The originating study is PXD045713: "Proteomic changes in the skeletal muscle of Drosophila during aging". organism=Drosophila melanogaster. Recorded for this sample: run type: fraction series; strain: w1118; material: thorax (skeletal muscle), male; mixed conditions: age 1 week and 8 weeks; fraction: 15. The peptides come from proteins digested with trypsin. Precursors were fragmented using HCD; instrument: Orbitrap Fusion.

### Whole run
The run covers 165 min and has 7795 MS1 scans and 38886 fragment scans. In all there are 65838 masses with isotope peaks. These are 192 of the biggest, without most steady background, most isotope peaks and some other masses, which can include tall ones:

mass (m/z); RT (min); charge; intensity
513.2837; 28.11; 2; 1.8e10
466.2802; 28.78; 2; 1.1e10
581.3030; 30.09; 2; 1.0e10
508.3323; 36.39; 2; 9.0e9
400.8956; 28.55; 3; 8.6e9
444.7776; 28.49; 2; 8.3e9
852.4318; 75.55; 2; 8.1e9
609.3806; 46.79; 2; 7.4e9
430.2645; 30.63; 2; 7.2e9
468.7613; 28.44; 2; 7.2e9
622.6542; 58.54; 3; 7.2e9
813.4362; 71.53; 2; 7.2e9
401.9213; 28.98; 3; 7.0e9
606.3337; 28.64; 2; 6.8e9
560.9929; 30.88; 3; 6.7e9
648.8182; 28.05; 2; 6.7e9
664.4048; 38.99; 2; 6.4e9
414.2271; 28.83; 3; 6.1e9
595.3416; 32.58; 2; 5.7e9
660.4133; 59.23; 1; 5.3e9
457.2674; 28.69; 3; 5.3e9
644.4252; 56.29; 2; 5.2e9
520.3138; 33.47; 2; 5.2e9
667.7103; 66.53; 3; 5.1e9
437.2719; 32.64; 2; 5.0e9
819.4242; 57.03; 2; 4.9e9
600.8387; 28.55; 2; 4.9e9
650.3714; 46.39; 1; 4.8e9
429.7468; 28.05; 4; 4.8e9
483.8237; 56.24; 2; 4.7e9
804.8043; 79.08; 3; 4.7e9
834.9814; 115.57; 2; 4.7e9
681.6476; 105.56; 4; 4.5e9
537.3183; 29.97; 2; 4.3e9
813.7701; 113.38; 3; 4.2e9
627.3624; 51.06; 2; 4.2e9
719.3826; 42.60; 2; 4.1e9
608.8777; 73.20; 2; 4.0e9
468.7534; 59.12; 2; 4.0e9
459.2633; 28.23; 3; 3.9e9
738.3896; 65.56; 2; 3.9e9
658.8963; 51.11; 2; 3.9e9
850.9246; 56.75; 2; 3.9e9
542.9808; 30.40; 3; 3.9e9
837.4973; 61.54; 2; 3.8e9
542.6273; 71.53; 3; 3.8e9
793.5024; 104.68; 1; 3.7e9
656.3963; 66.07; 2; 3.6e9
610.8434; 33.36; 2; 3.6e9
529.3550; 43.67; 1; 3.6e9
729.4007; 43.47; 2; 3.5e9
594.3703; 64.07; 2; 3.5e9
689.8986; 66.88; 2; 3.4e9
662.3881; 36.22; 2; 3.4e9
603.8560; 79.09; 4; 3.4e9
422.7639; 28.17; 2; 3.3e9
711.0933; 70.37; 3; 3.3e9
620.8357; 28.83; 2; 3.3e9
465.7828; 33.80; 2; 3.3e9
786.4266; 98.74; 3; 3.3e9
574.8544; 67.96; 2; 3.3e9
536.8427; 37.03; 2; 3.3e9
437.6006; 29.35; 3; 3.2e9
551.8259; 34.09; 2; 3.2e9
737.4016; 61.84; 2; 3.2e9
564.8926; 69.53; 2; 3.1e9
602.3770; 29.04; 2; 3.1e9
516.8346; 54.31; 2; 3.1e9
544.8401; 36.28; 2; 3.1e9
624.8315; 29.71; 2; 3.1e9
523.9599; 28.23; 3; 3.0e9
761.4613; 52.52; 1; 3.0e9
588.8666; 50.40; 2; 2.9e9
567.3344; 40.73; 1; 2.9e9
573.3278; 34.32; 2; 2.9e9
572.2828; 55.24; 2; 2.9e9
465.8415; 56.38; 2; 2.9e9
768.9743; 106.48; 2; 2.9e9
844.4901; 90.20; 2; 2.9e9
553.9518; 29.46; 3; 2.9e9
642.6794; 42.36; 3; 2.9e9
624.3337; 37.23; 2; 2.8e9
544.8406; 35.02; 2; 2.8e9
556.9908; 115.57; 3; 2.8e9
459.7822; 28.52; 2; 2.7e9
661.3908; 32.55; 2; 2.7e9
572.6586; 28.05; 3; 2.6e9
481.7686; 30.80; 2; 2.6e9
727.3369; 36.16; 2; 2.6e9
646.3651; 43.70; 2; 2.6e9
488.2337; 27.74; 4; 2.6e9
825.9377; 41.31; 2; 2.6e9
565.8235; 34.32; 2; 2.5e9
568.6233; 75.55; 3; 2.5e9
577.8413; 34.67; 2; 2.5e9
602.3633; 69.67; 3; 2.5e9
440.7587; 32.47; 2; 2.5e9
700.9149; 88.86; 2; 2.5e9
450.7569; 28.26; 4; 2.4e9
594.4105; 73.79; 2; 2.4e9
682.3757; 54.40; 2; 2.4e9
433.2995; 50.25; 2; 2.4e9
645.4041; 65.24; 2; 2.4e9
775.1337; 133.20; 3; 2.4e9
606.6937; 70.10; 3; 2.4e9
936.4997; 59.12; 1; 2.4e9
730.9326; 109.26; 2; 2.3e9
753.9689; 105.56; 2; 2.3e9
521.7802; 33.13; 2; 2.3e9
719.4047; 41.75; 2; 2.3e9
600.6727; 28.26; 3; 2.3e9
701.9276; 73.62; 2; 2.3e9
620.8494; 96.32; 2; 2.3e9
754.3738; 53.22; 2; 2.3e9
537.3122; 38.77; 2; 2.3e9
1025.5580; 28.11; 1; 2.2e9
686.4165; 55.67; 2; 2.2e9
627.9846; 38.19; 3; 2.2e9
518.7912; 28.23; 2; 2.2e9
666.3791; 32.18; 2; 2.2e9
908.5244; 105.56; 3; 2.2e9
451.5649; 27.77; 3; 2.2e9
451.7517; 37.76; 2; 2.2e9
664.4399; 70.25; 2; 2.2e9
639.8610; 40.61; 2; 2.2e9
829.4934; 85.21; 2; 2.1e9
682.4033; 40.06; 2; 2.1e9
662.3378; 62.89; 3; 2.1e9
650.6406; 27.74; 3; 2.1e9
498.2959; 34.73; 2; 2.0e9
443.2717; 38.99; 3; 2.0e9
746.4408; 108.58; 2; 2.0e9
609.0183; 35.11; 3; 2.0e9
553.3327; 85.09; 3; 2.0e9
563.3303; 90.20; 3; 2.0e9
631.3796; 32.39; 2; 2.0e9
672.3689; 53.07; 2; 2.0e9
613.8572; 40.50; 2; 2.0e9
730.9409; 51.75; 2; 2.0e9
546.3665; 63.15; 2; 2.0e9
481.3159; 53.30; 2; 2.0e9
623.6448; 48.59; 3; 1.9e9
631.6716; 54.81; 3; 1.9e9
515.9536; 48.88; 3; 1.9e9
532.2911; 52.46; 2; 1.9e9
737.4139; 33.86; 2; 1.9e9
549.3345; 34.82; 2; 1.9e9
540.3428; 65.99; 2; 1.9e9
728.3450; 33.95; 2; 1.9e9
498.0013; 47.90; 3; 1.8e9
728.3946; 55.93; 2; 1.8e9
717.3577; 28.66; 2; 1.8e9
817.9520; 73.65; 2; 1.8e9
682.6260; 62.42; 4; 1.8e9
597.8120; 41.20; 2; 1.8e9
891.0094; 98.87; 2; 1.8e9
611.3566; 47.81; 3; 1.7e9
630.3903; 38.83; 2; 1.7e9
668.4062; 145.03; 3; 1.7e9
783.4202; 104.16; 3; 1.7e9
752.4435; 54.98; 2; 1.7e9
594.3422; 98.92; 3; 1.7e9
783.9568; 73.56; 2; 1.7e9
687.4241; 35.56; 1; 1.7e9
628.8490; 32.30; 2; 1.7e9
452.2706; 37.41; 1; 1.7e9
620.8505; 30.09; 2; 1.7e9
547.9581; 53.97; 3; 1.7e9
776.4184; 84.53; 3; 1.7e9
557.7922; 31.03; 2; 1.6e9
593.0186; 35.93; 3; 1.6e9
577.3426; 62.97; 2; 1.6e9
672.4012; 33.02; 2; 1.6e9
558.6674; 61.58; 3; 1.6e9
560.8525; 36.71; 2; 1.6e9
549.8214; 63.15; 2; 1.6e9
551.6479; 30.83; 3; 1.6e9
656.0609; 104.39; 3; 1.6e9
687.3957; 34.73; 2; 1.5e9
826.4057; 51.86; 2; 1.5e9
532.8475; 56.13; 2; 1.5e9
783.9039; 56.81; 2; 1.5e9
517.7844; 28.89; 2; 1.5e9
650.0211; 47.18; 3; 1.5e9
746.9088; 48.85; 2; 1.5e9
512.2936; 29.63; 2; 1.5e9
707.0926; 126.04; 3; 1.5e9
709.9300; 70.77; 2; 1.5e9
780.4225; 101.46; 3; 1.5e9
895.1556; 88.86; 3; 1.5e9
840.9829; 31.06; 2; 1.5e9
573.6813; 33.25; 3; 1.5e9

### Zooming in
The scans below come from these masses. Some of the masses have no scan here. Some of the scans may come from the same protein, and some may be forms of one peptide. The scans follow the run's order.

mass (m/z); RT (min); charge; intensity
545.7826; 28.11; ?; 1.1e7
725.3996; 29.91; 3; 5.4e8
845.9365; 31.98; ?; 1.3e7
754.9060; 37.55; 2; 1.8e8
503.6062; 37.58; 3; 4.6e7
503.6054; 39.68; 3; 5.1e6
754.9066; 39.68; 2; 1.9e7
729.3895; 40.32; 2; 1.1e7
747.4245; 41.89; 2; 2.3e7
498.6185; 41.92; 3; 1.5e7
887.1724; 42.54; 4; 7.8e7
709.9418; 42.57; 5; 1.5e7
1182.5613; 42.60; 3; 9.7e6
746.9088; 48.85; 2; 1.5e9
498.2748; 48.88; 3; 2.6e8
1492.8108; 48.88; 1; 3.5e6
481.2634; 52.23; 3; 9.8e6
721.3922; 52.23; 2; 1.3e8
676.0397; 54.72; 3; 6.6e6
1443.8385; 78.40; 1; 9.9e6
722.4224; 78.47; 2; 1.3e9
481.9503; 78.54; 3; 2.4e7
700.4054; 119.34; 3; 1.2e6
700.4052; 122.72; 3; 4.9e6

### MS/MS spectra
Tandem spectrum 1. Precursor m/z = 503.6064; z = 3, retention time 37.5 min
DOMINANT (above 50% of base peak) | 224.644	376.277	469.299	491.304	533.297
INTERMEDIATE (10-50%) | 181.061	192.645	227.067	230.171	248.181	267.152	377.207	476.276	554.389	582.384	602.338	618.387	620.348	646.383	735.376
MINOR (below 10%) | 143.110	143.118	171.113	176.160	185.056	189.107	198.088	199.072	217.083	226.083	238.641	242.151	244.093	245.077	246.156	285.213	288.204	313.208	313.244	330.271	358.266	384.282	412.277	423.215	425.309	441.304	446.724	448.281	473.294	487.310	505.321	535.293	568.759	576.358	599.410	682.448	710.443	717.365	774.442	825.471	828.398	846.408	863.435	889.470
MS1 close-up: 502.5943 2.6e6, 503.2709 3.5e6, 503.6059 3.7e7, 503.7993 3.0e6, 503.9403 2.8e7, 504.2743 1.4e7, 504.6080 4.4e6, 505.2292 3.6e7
Annotated peaks: 376.28 y1 +K(tmt) | 491.30 y2 +D | 246.16 y2++ | 620.35 y3 +E | 735.38 y4 +D | 863.44 y5 +Q | 377.21 b1 +(tmt)-M(ox) | 476.28 b2 +V | 533.30 b3 +G | 646.38 b4 +L | 774.44 b5 +Q | 889.47 b6 +D | 358.27 y1-H2O | 473.29 y2-H2O | 602.34 y3-H2O | 717.37 y4-H2O | 846.41 y5-NH3 | 423.22 y5-H2O++ | 412.28 b2-CH4SO | 469.30 b3-CH4SO | 582.38 b4-CH4SO | 710.44 b5-CH4SO | 825.47 b6-CH4SO | 448.28 a2 | 618.39 a4 | 143.12 internal GL-CO | 171.11 internal GL | 217.08 internal DE-CO | 227.07 internal DE-H2O | 242.15 internal LQ | 244.09 internal QD | 245.08 internal DE | 230.17 cleaved tag
Proposed sequence: (tmt)-M(ox)VGLQDEDK(tmt) (almost certain)

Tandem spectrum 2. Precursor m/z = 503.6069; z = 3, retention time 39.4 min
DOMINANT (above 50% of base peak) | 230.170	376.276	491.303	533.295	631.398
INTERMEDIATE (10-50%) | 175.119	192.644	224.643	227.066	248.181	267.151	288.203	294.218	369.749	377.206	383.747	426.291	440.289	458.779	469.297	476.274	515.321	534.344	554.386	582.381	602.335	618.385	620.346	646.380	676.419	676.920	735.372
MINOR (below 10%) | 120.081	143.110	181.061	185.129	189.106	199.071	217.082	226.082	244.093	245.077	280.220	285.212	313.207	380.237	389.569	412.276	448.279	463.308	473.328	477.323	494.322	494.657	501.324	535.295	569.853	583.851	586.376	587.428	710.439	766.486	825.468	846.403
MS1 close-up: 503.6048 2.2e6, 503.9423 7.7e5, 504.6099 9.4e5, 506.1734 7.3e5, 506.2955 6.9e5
Same precursor as scan 1, but 2 min later. The peaks in common include scan 1's b1, b2, b3, b4, y1, y2, y3 and y4.
Annotated peaks: 376.28 y1 +K(tmt) | 491.30 y2 +D | 620.35 y3 +E | 735.37 y4 +D | 377.21 b1 +(tmt)-M(ox) | 476.27 b2 +V | 533.30 b3 +G | 646.38 b4 +L | 602.34 y3-H2O | 846.40 y5-NH3 | 412.28 b2-CH4SO | 469.30 b3-CH4SO | 582.38 b4-CH4SO | 710.44 b5-CH4SO | 825.47 b6-CH4SO | 448.28 a2 | 618.39 a4 | 230.17 cleaved tag
Proposed sequence: (tmt)-M(ox)VGLQDEDK(tmt) (almost certain)

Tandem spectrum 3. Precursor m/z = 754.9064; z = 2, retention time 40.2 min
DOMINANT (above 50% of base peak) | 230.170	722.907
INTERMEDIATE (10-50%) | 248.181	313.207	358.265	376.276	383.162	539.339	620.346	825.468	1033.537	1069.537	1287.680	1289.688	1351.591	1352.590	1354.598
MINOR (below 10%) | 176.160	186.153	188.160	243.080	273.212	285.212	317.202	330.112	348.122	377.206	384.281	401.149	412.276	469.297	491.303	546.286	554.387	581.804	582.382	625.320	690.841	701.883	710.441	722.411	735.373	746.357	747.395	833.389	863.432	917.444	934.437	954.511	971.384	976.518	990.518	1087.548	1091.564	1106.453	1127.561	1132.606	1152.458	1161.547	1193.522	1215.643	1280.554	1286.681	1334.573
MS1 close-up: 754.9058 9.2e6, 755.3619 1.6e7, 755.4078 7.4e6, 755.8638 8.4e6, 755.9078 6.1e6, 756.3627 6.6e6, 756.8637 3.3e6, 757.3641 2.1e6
Same neutral mass as scan 2, at another charge. The peaks in common include scan 2's b1, y1, y2, y3 and y4.
Annotated peaks: 376.28 y1 +K(tmt) | 491.30 y2 +D | 620.35 y3 +E | 735.37 y4 +D | 863.43 y5 +Q | 976.52 y6 +L | 1033.54 y7 +G | 1132.61 y8 +V | 377.21 b1 +(tmt)-M(ox) | 358.27 y1-H2O | 412.28 b2-CH4SO | 469.30 b3-CH4SO | 582.38 b4-CH4SO | 710.44 b5-CH4SO | 825.47 b6-CH4SO | 954.51 b7-CH4SO | 1069.54 b8-CH4SO | 722.91 precursor-CH4SO++ | 230.17 cleaved tag
Proposed sequence: (tmt)-M(ox)VGLQDEDK(tmt) (almost certain)

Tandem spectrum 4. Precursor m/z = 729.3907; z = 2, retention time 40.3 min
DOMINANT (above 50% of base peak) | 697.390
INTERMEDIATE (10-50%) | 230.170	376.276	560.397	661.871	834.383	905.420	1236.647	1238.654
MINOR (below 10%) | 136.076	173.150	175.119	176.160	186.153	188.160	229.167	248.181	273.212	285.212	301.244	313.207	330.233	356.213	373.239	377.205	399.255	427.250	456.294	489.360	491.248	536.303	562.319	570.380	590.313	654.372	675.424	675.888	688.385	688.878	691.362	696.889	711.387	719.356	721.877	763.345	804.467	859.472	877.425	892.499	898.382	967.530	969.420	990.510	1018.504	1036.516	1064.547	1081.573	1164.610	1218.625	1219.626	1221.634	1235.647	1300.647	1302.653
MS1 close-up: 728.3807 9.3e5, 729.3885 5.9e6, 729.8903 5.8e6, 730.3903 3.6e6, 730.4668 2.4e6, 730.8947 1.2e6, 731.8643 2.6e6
Annotated peaks: 376.28 y1 +K(tmt) | 489.36 y2 +I | 560.40 y3 +A | 675.42 y4 +D | 804.47 y5 +E | 967.53 y6 +Y | 1081.57 y7 +N | 377.21 b1 +(tmt)-M(ox) | 491.25 b2 +N | 898.38 b5 +YED | 969.42 b6 +A | 1064.55 y7-NH3 | 427.25 b2-CH4SO | 590.31 b3-CH4SO | 719.36 b4-CH4SO | 834.38 b5-CH4SO | 905.42 b6-CH4SO | 1018.50 b7-CH4SO | 697.39 precursor-CH4SO++ | 136.08 imm. Y | 230.17 cleaved tag
Proposed sequence: (tmt)-M(ox)NYEDAIK(tmt) (almost certain)

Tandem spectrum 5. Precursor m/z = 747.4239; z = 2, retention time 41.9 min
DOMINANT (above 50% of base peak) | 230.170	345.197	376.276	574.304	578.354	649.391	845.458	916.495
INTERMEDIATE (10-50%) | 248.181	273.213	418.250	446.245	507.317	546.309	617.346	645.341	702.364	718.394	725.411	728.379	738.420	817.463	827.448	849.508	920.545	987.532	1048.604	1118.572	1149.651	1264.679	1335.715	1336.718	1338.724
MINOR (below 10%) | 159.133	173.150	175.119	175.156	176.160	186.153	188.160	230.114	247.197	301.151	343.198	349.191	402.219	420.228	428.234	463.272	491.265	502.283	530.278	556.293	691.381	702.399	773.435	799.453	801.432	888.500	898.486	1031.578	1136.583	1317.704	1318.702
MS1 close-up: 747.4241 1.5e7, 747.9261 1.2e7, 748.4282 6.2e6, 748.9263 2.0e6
Annotated peaks: 376.28 y1 +K(tmt) | 507.32 y2 +M | 578.35 y3 +A | 649.39 y4 +A | 849.51 y6 +TV | 920.55 y7 +A | 1048.60 y8 +Q | 1149.65 y9 +T | 345.20 b1 +(tmt)-D | 446.25 b2 +T | 574.30 b3 +Q | 645.34 b4 +A | 845.46 b6 +TV | 916.50 b7 +A | 987.53 b8 +A | 1118.57 b9 +M | 1031.58 y8-NH3 | 428.23 b2-H2O | 556.29 b3-H2O | 728.38 b5-H2O | 827.45 b6-H2O | 898.49 b7-H2O | 418.25 a2 | 546.31 a3 | 617.35 a4 | 817.46 a6 | 888.50 a7 | 738.42 precursor-H2O++ | 230.11 internal TQ | 301.15 internal TQA | 343.20 internal ATVA | 230.17 cleaved tag
Proposed sequence: (tmt)-DTQATVAAMK(tmt) (almost certain)

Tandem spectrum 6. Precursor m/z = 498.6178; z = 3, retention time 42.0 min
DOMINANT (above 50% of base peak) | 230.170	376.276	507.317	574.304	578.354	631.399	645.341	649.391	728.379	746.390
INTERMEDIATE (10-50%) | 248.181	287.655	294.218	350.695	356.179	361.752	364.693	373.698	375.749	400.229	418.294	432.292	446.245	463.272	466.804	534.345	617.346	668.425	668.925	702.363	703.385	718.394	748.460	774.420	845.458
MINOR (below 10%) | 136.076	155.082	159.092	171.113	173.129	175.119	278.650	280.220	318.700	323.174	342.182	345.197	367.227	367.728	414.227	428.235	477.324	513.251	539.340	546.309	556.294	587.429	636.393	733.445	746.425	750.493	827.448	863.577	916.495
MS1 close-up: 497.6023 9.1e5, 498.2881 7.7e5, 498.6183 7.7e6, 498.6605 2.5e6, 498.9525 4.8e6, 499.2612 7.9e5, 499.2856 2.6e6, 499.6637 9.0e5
Same neutral mass as scan 5, at another charge and at about the same time. The peaks in common include scan 5's b3, b4, b6, b7, y1, y2, y3 and y4.
Annotated peaks: 376.28 y1 +K(tmt) | 507.32 y2 +M | 578.35 y3 +A | 649.39 y4 +A | 748.46 y5 +V | 345.20 b1 +(tmt)-D | 446.25 b2 +T | 574.30 b3 +Q | 645.34 b4 +A | 746.39 b5 +T | 845.46 b6 +V | 916.50 b7 +A | 428.24 b2-H2O | 556.29 b3-H2O | 728.38 b5-H2O | 827.45 b6-H2O | 546.31 a3 | 617.35 a4 | 718.39 a5 | 171.11 internal VA | 230.17 cleaved tag
Proposed sequence: (tmt)-DTQATVAAMK(tmt) (almost certain)

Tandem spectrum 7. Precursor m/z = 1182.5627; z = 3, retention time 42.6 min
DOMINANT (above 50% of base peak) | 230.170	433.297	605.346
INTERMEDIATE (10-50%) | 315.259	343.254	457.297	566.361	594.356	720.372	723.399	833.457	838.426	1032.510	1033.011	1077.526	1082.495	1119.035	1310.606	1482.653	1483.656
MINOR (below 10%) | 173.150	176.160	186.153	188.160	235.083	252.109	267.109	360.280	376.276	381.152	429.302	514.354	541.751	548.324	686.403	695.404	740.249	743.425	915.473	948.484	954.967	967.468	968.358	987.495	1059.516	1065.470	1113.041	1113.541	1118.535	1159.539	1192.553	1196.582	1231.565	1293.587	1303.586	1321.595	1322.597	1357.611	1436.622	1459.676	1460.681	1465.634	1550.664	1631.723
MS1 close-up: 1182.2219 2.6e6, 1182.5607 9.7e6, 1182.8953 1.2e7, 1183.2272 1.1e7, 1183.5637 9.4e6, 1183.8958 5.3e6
Annotated peaks: 376.28 y1 +K(tmt) | 433.30 y2 +G | 548.32 y3 +D | 605.35 y4 +G | 720.37 y5 +D | 833.46 y6 +L | 948.48 y7 +D | 1077.53 y8 +E | 1192.55 y9 +D | 1321.60 y10 +E | 1436.62 y11 +D | 1550.66 y12 +N | 1032.51 y15++ +GVK(tmt) | 1118.54 y17++ +GD | 343.25 b1 +(tmt)-I | 457.30 b2 +N | 594.36 b3 +H | 723.40 b4 +E | 838.43 b5 +D | 967.47 b6 +E | 1082.50 b7 +D | 541.75 b7++ | 1310.61 b9 +LD | 1482.65 b11 +GD | 1113.04 b16++ | 1059.52 y8-H2O | 1303.59 y10-H2O | 1065.47 b7-NH3 | 1293.59 b9-NH3 | 1465.63 b11-NH3 | 315.26 a1 | 429.30 a2 | 566.36 a3 | 695.40 a4 | 252.11 internal NH | 267.11 internal HE | 381.15 internal NHE | 514.35 internal GVK(tmt) | 686.40 internal VK(tmt)ND | 230.17 cleaved tag | 1033.01 y15++ isotope | 1113.54 b16++ isotope | 1119.04 y17++ isotope | 1322.60 y10 isotope | 1483.66 b11 isotope
Proposed sequence: (tmt)-INHEDEDLDGDGVK(tmt)NDEDEDLDGDGK(tmt) (almost certain)

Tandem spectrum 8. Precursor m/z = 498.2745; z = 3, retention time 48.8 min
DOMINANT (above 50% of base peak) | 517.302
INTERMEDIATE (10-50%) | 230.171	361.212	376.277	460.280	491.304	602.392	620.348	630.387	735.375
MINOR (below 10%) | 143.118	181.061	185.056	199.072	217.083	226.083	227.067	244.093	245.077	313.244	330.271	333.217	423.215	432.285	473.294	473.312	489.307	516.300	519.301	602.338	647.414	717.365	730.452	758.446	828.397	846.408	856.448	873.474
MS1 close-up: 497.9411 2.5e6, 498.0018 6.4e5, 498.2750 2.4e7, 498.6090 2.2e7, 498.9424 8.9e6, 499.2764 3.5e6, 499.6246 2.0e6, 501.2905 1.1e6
Relative to scan 1, this peptide measures about 16.00 Da lighter. Recurring here: that scan's y1, y2, y3 and y4. Moved by the same mass: that scan's b1 to 361.21, b2 to 460.28, b3 to 517.30, b4 to 630.39, b5 to 758.45.
Annotated peaks: 376.28 y1 +K(tmt) | 491.30 y2 +D | 620.35 y3 +E | 735.38 y4 +D | 361.21 b1 +(tmt)-M | 460.28 b2 +V | 517.30 b3 +G | 630.39 b4 +L | 758.45 b5 +Q | 873.47 b6 +D | 473.29 y2-H2O | 602.34 y3-H2O | 717.37 y4-H2O | 846.41 y5-NH3 | 423.22 y5-H2O++ | 856.45 b6-NH3 | 333.22 a1 | 432.29 a2 | 489.31 a3 | 602.39 a4 | 730.45 a5 | 217.08 internal DE-CO | 227.07 internal DE-H2O | 244.09 internal QD | 245.08 internal DE | 230.17 cleaved tag
Proposed sequence: (tmt)-MVGLQDEDK(tmt) (almost certain)

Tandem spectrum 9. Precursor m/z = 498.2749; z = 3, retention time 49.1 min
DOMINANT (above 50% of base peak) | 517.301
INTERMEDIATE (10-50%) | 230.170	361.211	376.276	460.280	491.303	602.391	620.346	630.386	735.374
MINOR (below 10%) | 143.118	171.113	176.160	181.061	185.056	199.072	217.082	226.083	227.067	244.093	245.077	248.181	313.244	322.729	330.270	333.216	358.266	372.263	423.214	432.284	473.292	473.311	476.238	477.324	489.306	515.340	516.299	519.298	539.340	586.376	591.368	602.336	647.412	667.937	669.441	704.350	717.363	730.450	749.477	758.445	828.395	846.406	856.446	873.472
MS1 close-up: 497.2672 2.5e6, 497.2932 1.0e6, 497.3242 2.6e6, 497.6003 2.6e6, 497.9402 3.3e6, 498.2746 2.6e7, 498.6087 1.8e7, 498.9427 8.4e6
The same precursor as scan 8 and at about the same time. Recurring here: that scan's b3, b4, b5, b6, y1, y2, y3 and y4.
Annotated peaks: 376.28 y1 +K(tmt) | 491.30 y2 +D | 620.35 y3 +E | 735.37 y4 +D | 361.21 b1 +(tmt)-M | 460.28 b2 +V | 517.30 b3 +G | 630.39 b4 +L | 758.45 b5 +Q | 873.47 b6 +D | 358.27 y1-H2O | 473.29 y2-H2O | 602.34 y3-H2O | 717.36 y4-H2O | 846.41 y5-NH3 | 423.21 y5-H2O++ | 856.45 b6-NH3 | 333.22 a1 | 432.28 a2 | 489.31 a3 | 602.39 a4 | 730.45 a5 | 143.12 internal GL-CO | 171.11 internal GL | 217.08 internal DE-CO | 227.07 internal DE-H2O | 244.09 internal QD | 245.08 internal DE | 230.17 cleaved tag
Proposed sequence: (tmt)-MVGLQDEDK(tmt) (almost certain)

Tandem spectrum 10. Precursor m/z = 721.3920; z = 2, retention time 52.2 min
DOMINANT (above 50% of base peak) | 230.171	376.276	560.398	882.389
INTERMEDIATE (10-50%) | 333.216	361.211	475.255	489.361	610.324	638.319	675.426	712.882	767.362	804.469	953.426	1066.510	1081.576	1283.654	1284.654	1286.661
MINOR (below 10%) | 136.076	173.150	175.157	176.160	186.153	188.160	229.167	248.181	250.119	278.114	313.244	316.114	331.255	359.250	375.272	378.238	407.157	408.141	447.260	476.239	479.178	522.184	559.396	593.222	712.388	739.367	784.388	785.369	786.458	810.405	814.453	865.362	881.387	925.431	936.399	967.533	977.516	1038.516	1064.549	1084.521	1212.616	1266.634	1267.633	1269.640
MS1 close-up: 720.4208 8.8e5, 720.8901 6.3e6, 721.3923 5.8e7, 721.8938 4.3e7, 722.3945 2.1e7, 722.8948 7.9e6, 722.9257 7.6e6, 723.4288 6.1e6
Relative to scan 4, the neutral mass is about 16.00 Da lighter. Shared peaks include that scan's y1, y2, y3, y4, y5, y6 and y7. Moved by the same mass: that scan's b1 to 361.21, b2 to 475.26, b5 to 882.39, b6 to 953.43.
Annotated peaks: 376.28 y1 +K(tmt) | 489.36 y2 +I | 560.40 y3 +A | 675.43 y4 +D | 804.47 y5 +E | 967.53 y6 +Y | 1081.58 y7 +N | 361.21 b1 +(tmt)-M | 475.26 b2 +N | 638.32 b3 +Y | 767.36 b4 +E | 882.39 b5 +D | 953.43 b6 +A | 1066.51 b7 +I | 359.25 y1-NH3 | 786.46 y5-H2O | 1064.55 y7-NH3 | 865.36 b5-NH3 | 936.40 b6-NH3 | 333.22 a1 | 447.26 a2 | 610.32 a3 | 739.37 a4 | 925.43 a6 | 1038.52 a7 | 712.39 precursor-H2O++ | 712.88 precursor-NH3++ | 250.12 internal NY-CO | 278.11 internal NY | 316.11 internal EDA | 407.16 internal NYE | 408.14 internal YED | 479.18 internal YEDA | 522.18 internal NYED | 136.08 imm. Y | 230.17 cleaved tag
Proposed sequence: (tmt)-MNYEDAIK(tmt) (almost certain)

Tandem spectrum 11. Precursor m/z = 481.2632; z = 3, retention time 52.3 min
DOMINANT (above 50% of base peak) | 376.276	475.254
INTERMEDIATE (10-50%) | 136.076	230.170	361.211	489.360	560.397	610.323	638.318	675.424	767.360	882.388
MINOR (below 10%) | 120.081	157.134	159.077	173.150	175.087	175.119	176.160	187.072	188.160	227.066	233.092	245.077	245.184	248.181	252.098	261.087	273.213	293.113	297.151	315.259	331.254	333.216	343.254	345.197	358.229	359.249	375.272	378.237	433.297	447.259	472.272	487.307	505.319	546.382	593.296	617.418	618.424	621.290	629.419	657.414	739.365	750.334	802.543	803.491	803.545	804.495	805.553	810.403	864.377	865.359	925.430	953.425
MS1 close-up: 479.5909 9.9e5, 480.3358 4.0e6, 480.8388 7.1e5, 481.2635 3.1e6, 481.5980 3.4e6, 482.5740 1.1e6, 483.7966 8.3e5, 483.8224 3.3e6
The same neutral mass as scan 10, at another charge and at about the same time. Shared peaks include that scan's b3, b4, b5, b6, y1, y2, y3 and y4.
Annotated peaks: 376.28 y1 +K(tmt) | 489.36 y2 +I | 245.18 y2++ | 560.40 y3 +A | 675.42 y4 +D | 361.21 b1 +(tmt)-M | 475.25 b2 +N | 638.32 b3 +Y | 767.36 b4 +E | 882.39 b5 +D | 953.43 b6 +A | 359.25 y1-NH3 | 657.41 y4-H2O | 621.29 b3-NH3 | 750.33 b4-NH3 | 864.38 b5-H2O | 865.36 b5-NH3 | 333.22 a1 | 447.26 a2 | 610.32 a3 | 739.37 a4 | 925.43 a6 | 159.08 internal DA-CO | 187.07 internal DA | 227.07 internal ED-H2O | 245.08 internal ED | 293.11 internal YE | 136.08 imm. Y | 230.17 cleaved tag
Proposed sequence: (tmt)-MNYEDAIK(tmt) (almost certain)

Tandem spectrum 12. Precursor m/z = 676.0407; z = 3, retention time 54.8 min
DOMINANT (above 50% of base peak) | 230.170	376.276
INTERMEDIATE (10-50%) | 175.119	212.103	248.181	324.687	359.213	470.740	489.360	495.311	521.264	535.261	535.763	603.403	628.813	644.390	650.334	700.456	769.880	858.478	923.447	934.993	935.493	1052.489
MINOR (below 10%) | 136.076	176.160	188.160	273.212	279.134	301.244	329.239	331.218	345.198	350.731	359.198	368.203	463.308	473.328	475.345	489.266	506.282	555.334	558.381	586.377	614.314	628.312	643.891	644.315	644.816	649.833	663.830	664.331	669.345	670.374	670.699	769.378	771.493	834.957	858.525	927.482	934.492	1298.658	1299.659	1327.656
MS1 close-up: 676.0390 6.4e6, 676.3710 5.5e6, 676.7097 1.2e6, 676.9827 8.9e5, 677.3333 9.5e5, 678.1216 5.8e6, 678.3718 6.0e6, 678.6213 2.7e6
Annotated peaks: 376.28 y1 +K(tmt) | 489.36 y2 +L | 603.40 y3 +N | 700.46 y4 +P | 350.73 y4++ | 771.49 y5 +A | 858.53 y6 +S | 359.21 b1 +(tmt)-E | 506.28 b2 +F | 669.35 b3 +Y | 470.74 b5++ +RD | 535.26 b6++ +E | 628.31 b8++ +VS | 663.83 b9++ +A | 769.38 b11++ +PN | 586.38 y3-NH3 | 923.45 b5-NH3 | 1052.49 b6-NH3 | 331.22 a1 | 136.08 imm. Y | 230.17 cleaved tag | 535.76 b6++ isotope | 628.81 b8++ isotope | 664.33 b9++ isotope
Proposed sequence: (tmt)-EFYRDEVSAPNLK(tmt) (almost certain)

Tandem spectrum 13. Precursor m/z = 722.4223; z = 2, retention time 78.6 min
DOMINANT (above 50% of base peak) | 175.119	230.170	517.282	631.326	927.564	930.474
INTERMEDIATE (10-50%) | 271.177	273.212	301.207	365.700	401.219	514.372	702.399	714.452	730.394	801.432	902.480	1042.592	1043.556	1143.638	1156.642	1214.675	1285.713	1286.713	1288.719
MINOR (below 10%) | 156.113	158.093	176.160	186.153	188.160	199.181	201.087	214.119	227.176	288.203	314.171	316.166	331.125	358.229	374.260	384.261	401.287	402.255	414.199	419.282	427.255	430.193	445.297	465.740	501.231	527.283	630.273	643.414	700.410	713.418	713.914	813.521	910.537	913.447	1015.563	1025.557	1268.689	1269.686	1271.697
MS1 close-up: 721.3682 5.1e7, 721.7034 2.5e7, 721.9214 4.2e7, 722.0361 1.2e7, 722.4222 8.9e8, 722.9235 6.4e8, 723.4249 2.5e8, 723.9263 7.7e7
Annotated peaks: 175.12 y1 +R | 288.20 y2 +L | 401.29 y3 +I | 514.37 y4 +I | 643.41 y5 +E | 714.45 y6 +A | 813.52 y7 +V | 927.56 y8 +N | 1042.59 y9 +D | 1143.64 y10 +T | 301.21 b1 +(tmt)-A | 402.26 b2 +T | 517.28 b3 +D | 631.33 b4 +N | 730.39 b5 +V | 801.43 b6 +A | 930.47 b7 +E | 1043.56 b8 +I | 1156.64 b9 +I | 158.09 y1-NH3 | 271.18 y2-NH3 | 384.26 y3-NH3 | 910.54 y8-NH3 | 913.45 b7-NH3 | 273.21 a1 | 374.26 a2 | 702.40 a5 | 902.48 a7 | 1015.56 a8 | 713.42 precursor-H2O++ | 713.91 precursor-NH3++ | 199.18 internal II-CO | 201.09 internal AE | 214.12 internal NV | 227.18 internal II | 314.17 internal AEI | 331.13 internal TDN | 414.20 internal NVAE | 427.26 internal AEII | 430.19 internal TDNV | 230.17 cleaved tag
Proposed sequence: (tmt)-ATDNVAEIILR (almost certain)

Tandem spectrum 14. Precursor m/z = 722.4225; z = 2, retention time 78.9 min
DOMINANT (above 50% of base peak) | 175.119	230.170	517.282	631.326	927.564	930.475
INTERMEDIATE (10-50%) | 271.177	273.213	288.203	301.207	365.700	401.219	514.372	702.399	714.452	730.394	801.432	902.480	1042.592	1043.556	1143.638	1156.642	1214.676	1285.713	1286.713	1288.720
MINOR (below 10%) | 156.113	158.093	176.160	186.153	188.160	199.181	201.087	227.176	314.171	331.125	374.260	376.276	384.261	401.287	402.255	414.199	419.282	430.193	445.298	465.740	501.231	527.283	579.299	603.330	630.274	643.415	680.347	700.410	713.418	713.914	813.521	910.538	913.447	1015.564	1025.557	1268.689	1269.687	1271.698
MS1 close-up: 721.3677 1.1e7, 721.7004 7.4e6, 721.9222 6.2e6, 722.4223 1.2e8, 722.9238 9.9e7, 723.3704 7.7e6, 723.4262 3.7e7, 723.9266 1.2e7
The same precursor as scan 13 and at about the same time. Shared peaks include scan 13's y3, y4, y5, y6, y7, y8, y9 and y10.
Annotated peaks: 175.12 y1 +R | 288.20 y2 +L | 401.29 y3 +I | 514.37 y4 +I | 643.42 y5 +E | 714.45 y6 +A | 813.52 y7 +V | 927.56 y8 +N | 1042.59 y9 +D | 1143.64 y10 +T | 301.21 b1 +(tmt)-A | 402.26 b2 +T | 517.28 b3 +D | 631.33 b4 +N | 730.39 b5 +V | 801.43 b6 +A | 930.48 b7 +E | 1043.56 b8 +I | 1156.64 b9 +I | 158.09 y1-NH3 | 271.18 y2-NH3 | 384.26 y3-NH3 | 910.54 y8-NH3 | 913.45 b7-NH3 | 1025.56 b8-H2O | 273.21 a1 | 374.26 a2 | 603.33 a4 | 702.40 a5 | 902.48 a7 | 1015.56 a8 | 713.42 precursor-H2O++ | 713.91 precursor-NH3++ | 199.18 internal II-CO | 201.09 internal AE | 227.18 internal II | 314.17 internal AEI | 331.13 internal TDN | 414.20 internal NVAE | 430.19 internal TDNV | 230.17 cleaved tag
Proposed sequence: (tmt)-ATDNVAEIILR (almost certain)

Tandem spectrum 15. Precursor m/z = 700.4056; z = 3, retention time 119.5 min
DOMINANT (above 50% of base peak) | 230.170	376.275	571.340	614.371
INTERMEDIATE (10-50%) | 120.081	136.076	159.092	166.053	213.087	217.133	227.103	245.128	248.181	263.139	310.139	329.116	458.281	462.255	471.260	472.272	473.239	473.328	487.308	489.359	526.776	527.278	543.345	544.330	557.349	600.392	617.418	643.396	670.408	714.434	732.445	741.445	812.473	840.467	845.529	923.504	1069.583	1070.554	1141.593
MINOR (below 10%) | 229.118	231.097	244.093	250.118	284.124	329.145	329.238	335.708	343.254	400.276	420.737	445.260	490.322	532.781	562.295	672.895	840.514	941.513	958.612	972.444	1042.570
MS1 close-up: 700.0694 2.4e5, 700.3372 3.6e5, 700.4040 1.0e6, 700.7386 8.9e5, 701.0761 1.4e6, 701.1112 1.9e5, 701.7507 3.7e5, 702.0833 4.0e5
Annotated peaks: 376.28 y1 +K(tmt) | 489.36 y2 +L | 617.42 y3 +Q | 732.45 y4 +D | 845.53 y5 +L | 958.61 y6 +I | 343.25 b1 +(tmt)-L | 458.28 b2 +D | 557.35 b3 +V | 614.37 b4 +G | 840.47 b6 +PE | 941.51 b7 +T | 1070.55 b8 +E | 1141.59 b9 +A | 600.39 y3-NH3 | 714.43 y4-H2O | 571.34 y8-NH3++ | 923.50 b7-H2O | 812.47 a6 | 213.09 internal ET-H2O | 227.10 internal PE | 229.12 internal LD | 231.10 internal ET | 244.09 internal DQ | 284.12 internal GPE | 230.17 cleaved tag
Proposed sequence: (tmt)-LDVGPETEAILDQLK(tmt) (almost certain)

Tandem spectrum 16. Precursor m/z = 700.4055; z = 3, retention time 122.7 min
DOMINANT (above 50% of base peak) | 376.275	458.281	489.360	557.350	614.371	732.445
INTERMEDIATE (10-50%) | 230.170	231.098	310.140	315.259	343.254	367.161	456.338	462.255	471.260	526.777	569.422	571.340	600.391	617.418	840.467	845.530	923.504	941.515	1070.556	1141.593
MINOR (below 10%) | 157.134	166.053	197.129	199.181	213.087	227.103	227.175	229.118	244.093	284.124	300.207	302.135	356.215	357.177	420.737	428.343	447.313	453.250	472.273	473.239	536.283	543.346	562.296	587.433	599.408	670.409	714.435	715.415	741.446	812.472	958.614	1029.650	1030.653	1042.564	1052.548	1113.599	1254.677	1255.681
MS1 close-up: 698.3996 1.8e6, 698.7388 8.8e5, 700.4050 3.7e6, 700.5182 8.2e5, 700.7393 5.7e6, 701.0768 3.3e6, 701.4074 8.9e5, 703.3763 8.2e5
The same precursor as scan 15, but 3 min later. Shared peaks include scan 15's b8, b9, y1, y2, y3, y4, y5 and y6.
Annotated peaks: 376.28 y1 +K(tmt) | 489.36 y2 +L | 617.42 y3 +Q | 732.45 y4 +D | 845.53 y5 +L | 958.61 y6 +I | 1029.65 y7 +A | 343.25 b1 +(tmt)-L | 458.28 b2 +D | 557.35 b3 +V | 614.37 b4 +G | 840.47 b6 +PE | 941.52 b7 +T | 1070.56 b8 +E | 1141.59 b9 +A | 1254.68 b10 +I | 599.41 y3-H2O | 600.39 y3-NH3 | 714.44 y4-H2O | 715.42 y4-NH3 | 571.34 y8-NH3++ | 923.50 b7-H2O | 1052.55 b8-H2O | 315.26 a1 | 812.47 a6 | 1042.56 a8 | 1113.60 a9 | 199.18 internal IL-CO | 213.09 internal ET-H2O | 227.10 internal PE | 227.18 internal IL | 229.12 internal LD | 231.10 internal ET | 244.09 internal DQ | 284.12 internal GPE | 302.14 internal TEA | 357.18 internal LDQ | 230.17 cleaved tag | 1030.65 y7 isotope | 1255.68 b10 isotope
Proposed sequence: (tmt)-LDVGPETEAILDQLK(tmt) (almost certain)

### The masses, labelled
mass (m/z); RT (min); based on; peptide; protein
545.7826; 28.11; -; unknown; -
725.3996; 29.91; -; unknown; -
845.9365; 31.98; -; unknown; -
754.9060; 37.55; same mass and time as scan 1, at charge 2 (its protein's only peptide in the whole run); (tmt)-M(ox)VGLQDEDK(tmt); GEO01508p1 (Q9W022) (rests on one peptide)
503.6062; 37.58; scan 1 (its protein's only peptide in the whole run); (tmt)-M(ox)VGLQDEDK(tmt); GEO01508p1 (Q9W022) (rests on one peptide)
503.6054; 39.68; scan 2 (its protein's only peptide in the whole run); (tmt)-M(ox)VGLQDEDK(tmt); GEO01508p1 (Q9W022) (rests on one peptide)
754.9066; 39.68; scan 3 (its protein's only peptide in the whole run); (tmt)-M(ox)VGLQDEDK(tmt); GEO01508p1 (Q9W022) (rests on one peptide)
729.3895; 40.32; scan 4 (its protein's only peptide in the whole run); (tmt)-M(ox)NYEDAIK(tmt); AsnRS (rests on one peptide)
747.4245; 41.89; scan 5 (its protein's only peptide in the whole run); (tmt)-DTQATVAAMK(tmt); Vps60 (rests on one peptide)
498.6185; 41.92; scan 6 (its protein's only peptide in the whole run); (tmt)-DTQATVAAMK(tmt); Vps60 (rests on one peptide)
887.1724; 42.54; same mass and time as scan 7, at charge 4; (tmt)-INHEDEDLDGDGVK(tmt)NDEDEDLDGDGK(tmt); tmn
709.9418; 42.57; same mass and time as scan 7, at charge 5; (tmt)-INHEDEDLDGDGVK(tmt)NDEDEDLDGDGK(tmt); tmn
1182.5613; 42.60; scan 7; (tmt)-INHEDEDLDGDGVK(tmt)NDEDEDLDGDGK(tmt); tmn
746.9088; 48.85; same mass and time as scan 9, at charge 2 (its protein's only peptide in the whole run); (tmt)-MVGLQDEDK(tmt); GEO01508p1 (Q9W022) (rests on one peptide)
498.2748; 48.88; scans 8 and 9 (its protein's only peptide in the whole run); (tmt)-MVGLQDEDK(tmt); GEO01508p1 (Q9W022) (rests on one peptide)
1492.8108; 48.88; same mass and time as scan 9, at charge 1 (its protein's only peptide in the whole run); (tmt)-MVGLQDEDK(tmt); GEO01508p1 (Q9W022) (rests on one peptide)
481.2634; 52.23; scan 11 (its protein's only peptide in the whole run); (tmt)-MNYEDAIK(tmt); AsnRS (rests on one peptide)
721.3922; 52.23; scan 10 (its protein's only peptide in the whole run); (tmt)-MNYEDAIK(tmt); AsnRS (rests on one peptide)
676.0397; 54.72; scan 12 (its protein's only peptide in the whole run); (tmt)-EFYRDEVSAPNLK(tmt); Spf45 (rests on one peptide)
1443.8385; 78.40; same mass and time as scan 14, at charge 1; (tmt)-ATDNVAEIILR; tmn
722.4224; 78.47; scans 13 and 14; (tmt)-ATDNVAEIILR; tmn
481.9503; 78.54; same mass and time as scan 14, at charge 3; (tmt)-ATDNVAEIILR; tmn
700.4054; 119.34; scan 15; (tmt)-LDVGPETEAILDQLK(tmt); tmn
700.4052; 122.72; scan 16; (tmt)-LDVGPETEAILDQLK(tmt); tmn

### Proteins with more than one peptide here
- Scans 7, 13, 14, 15 and 16: 3 peptides of RE20510p (tmn, Q8I0D4). These scans cover residues 227-252, 527-537 and 707-721 of its 952 residues.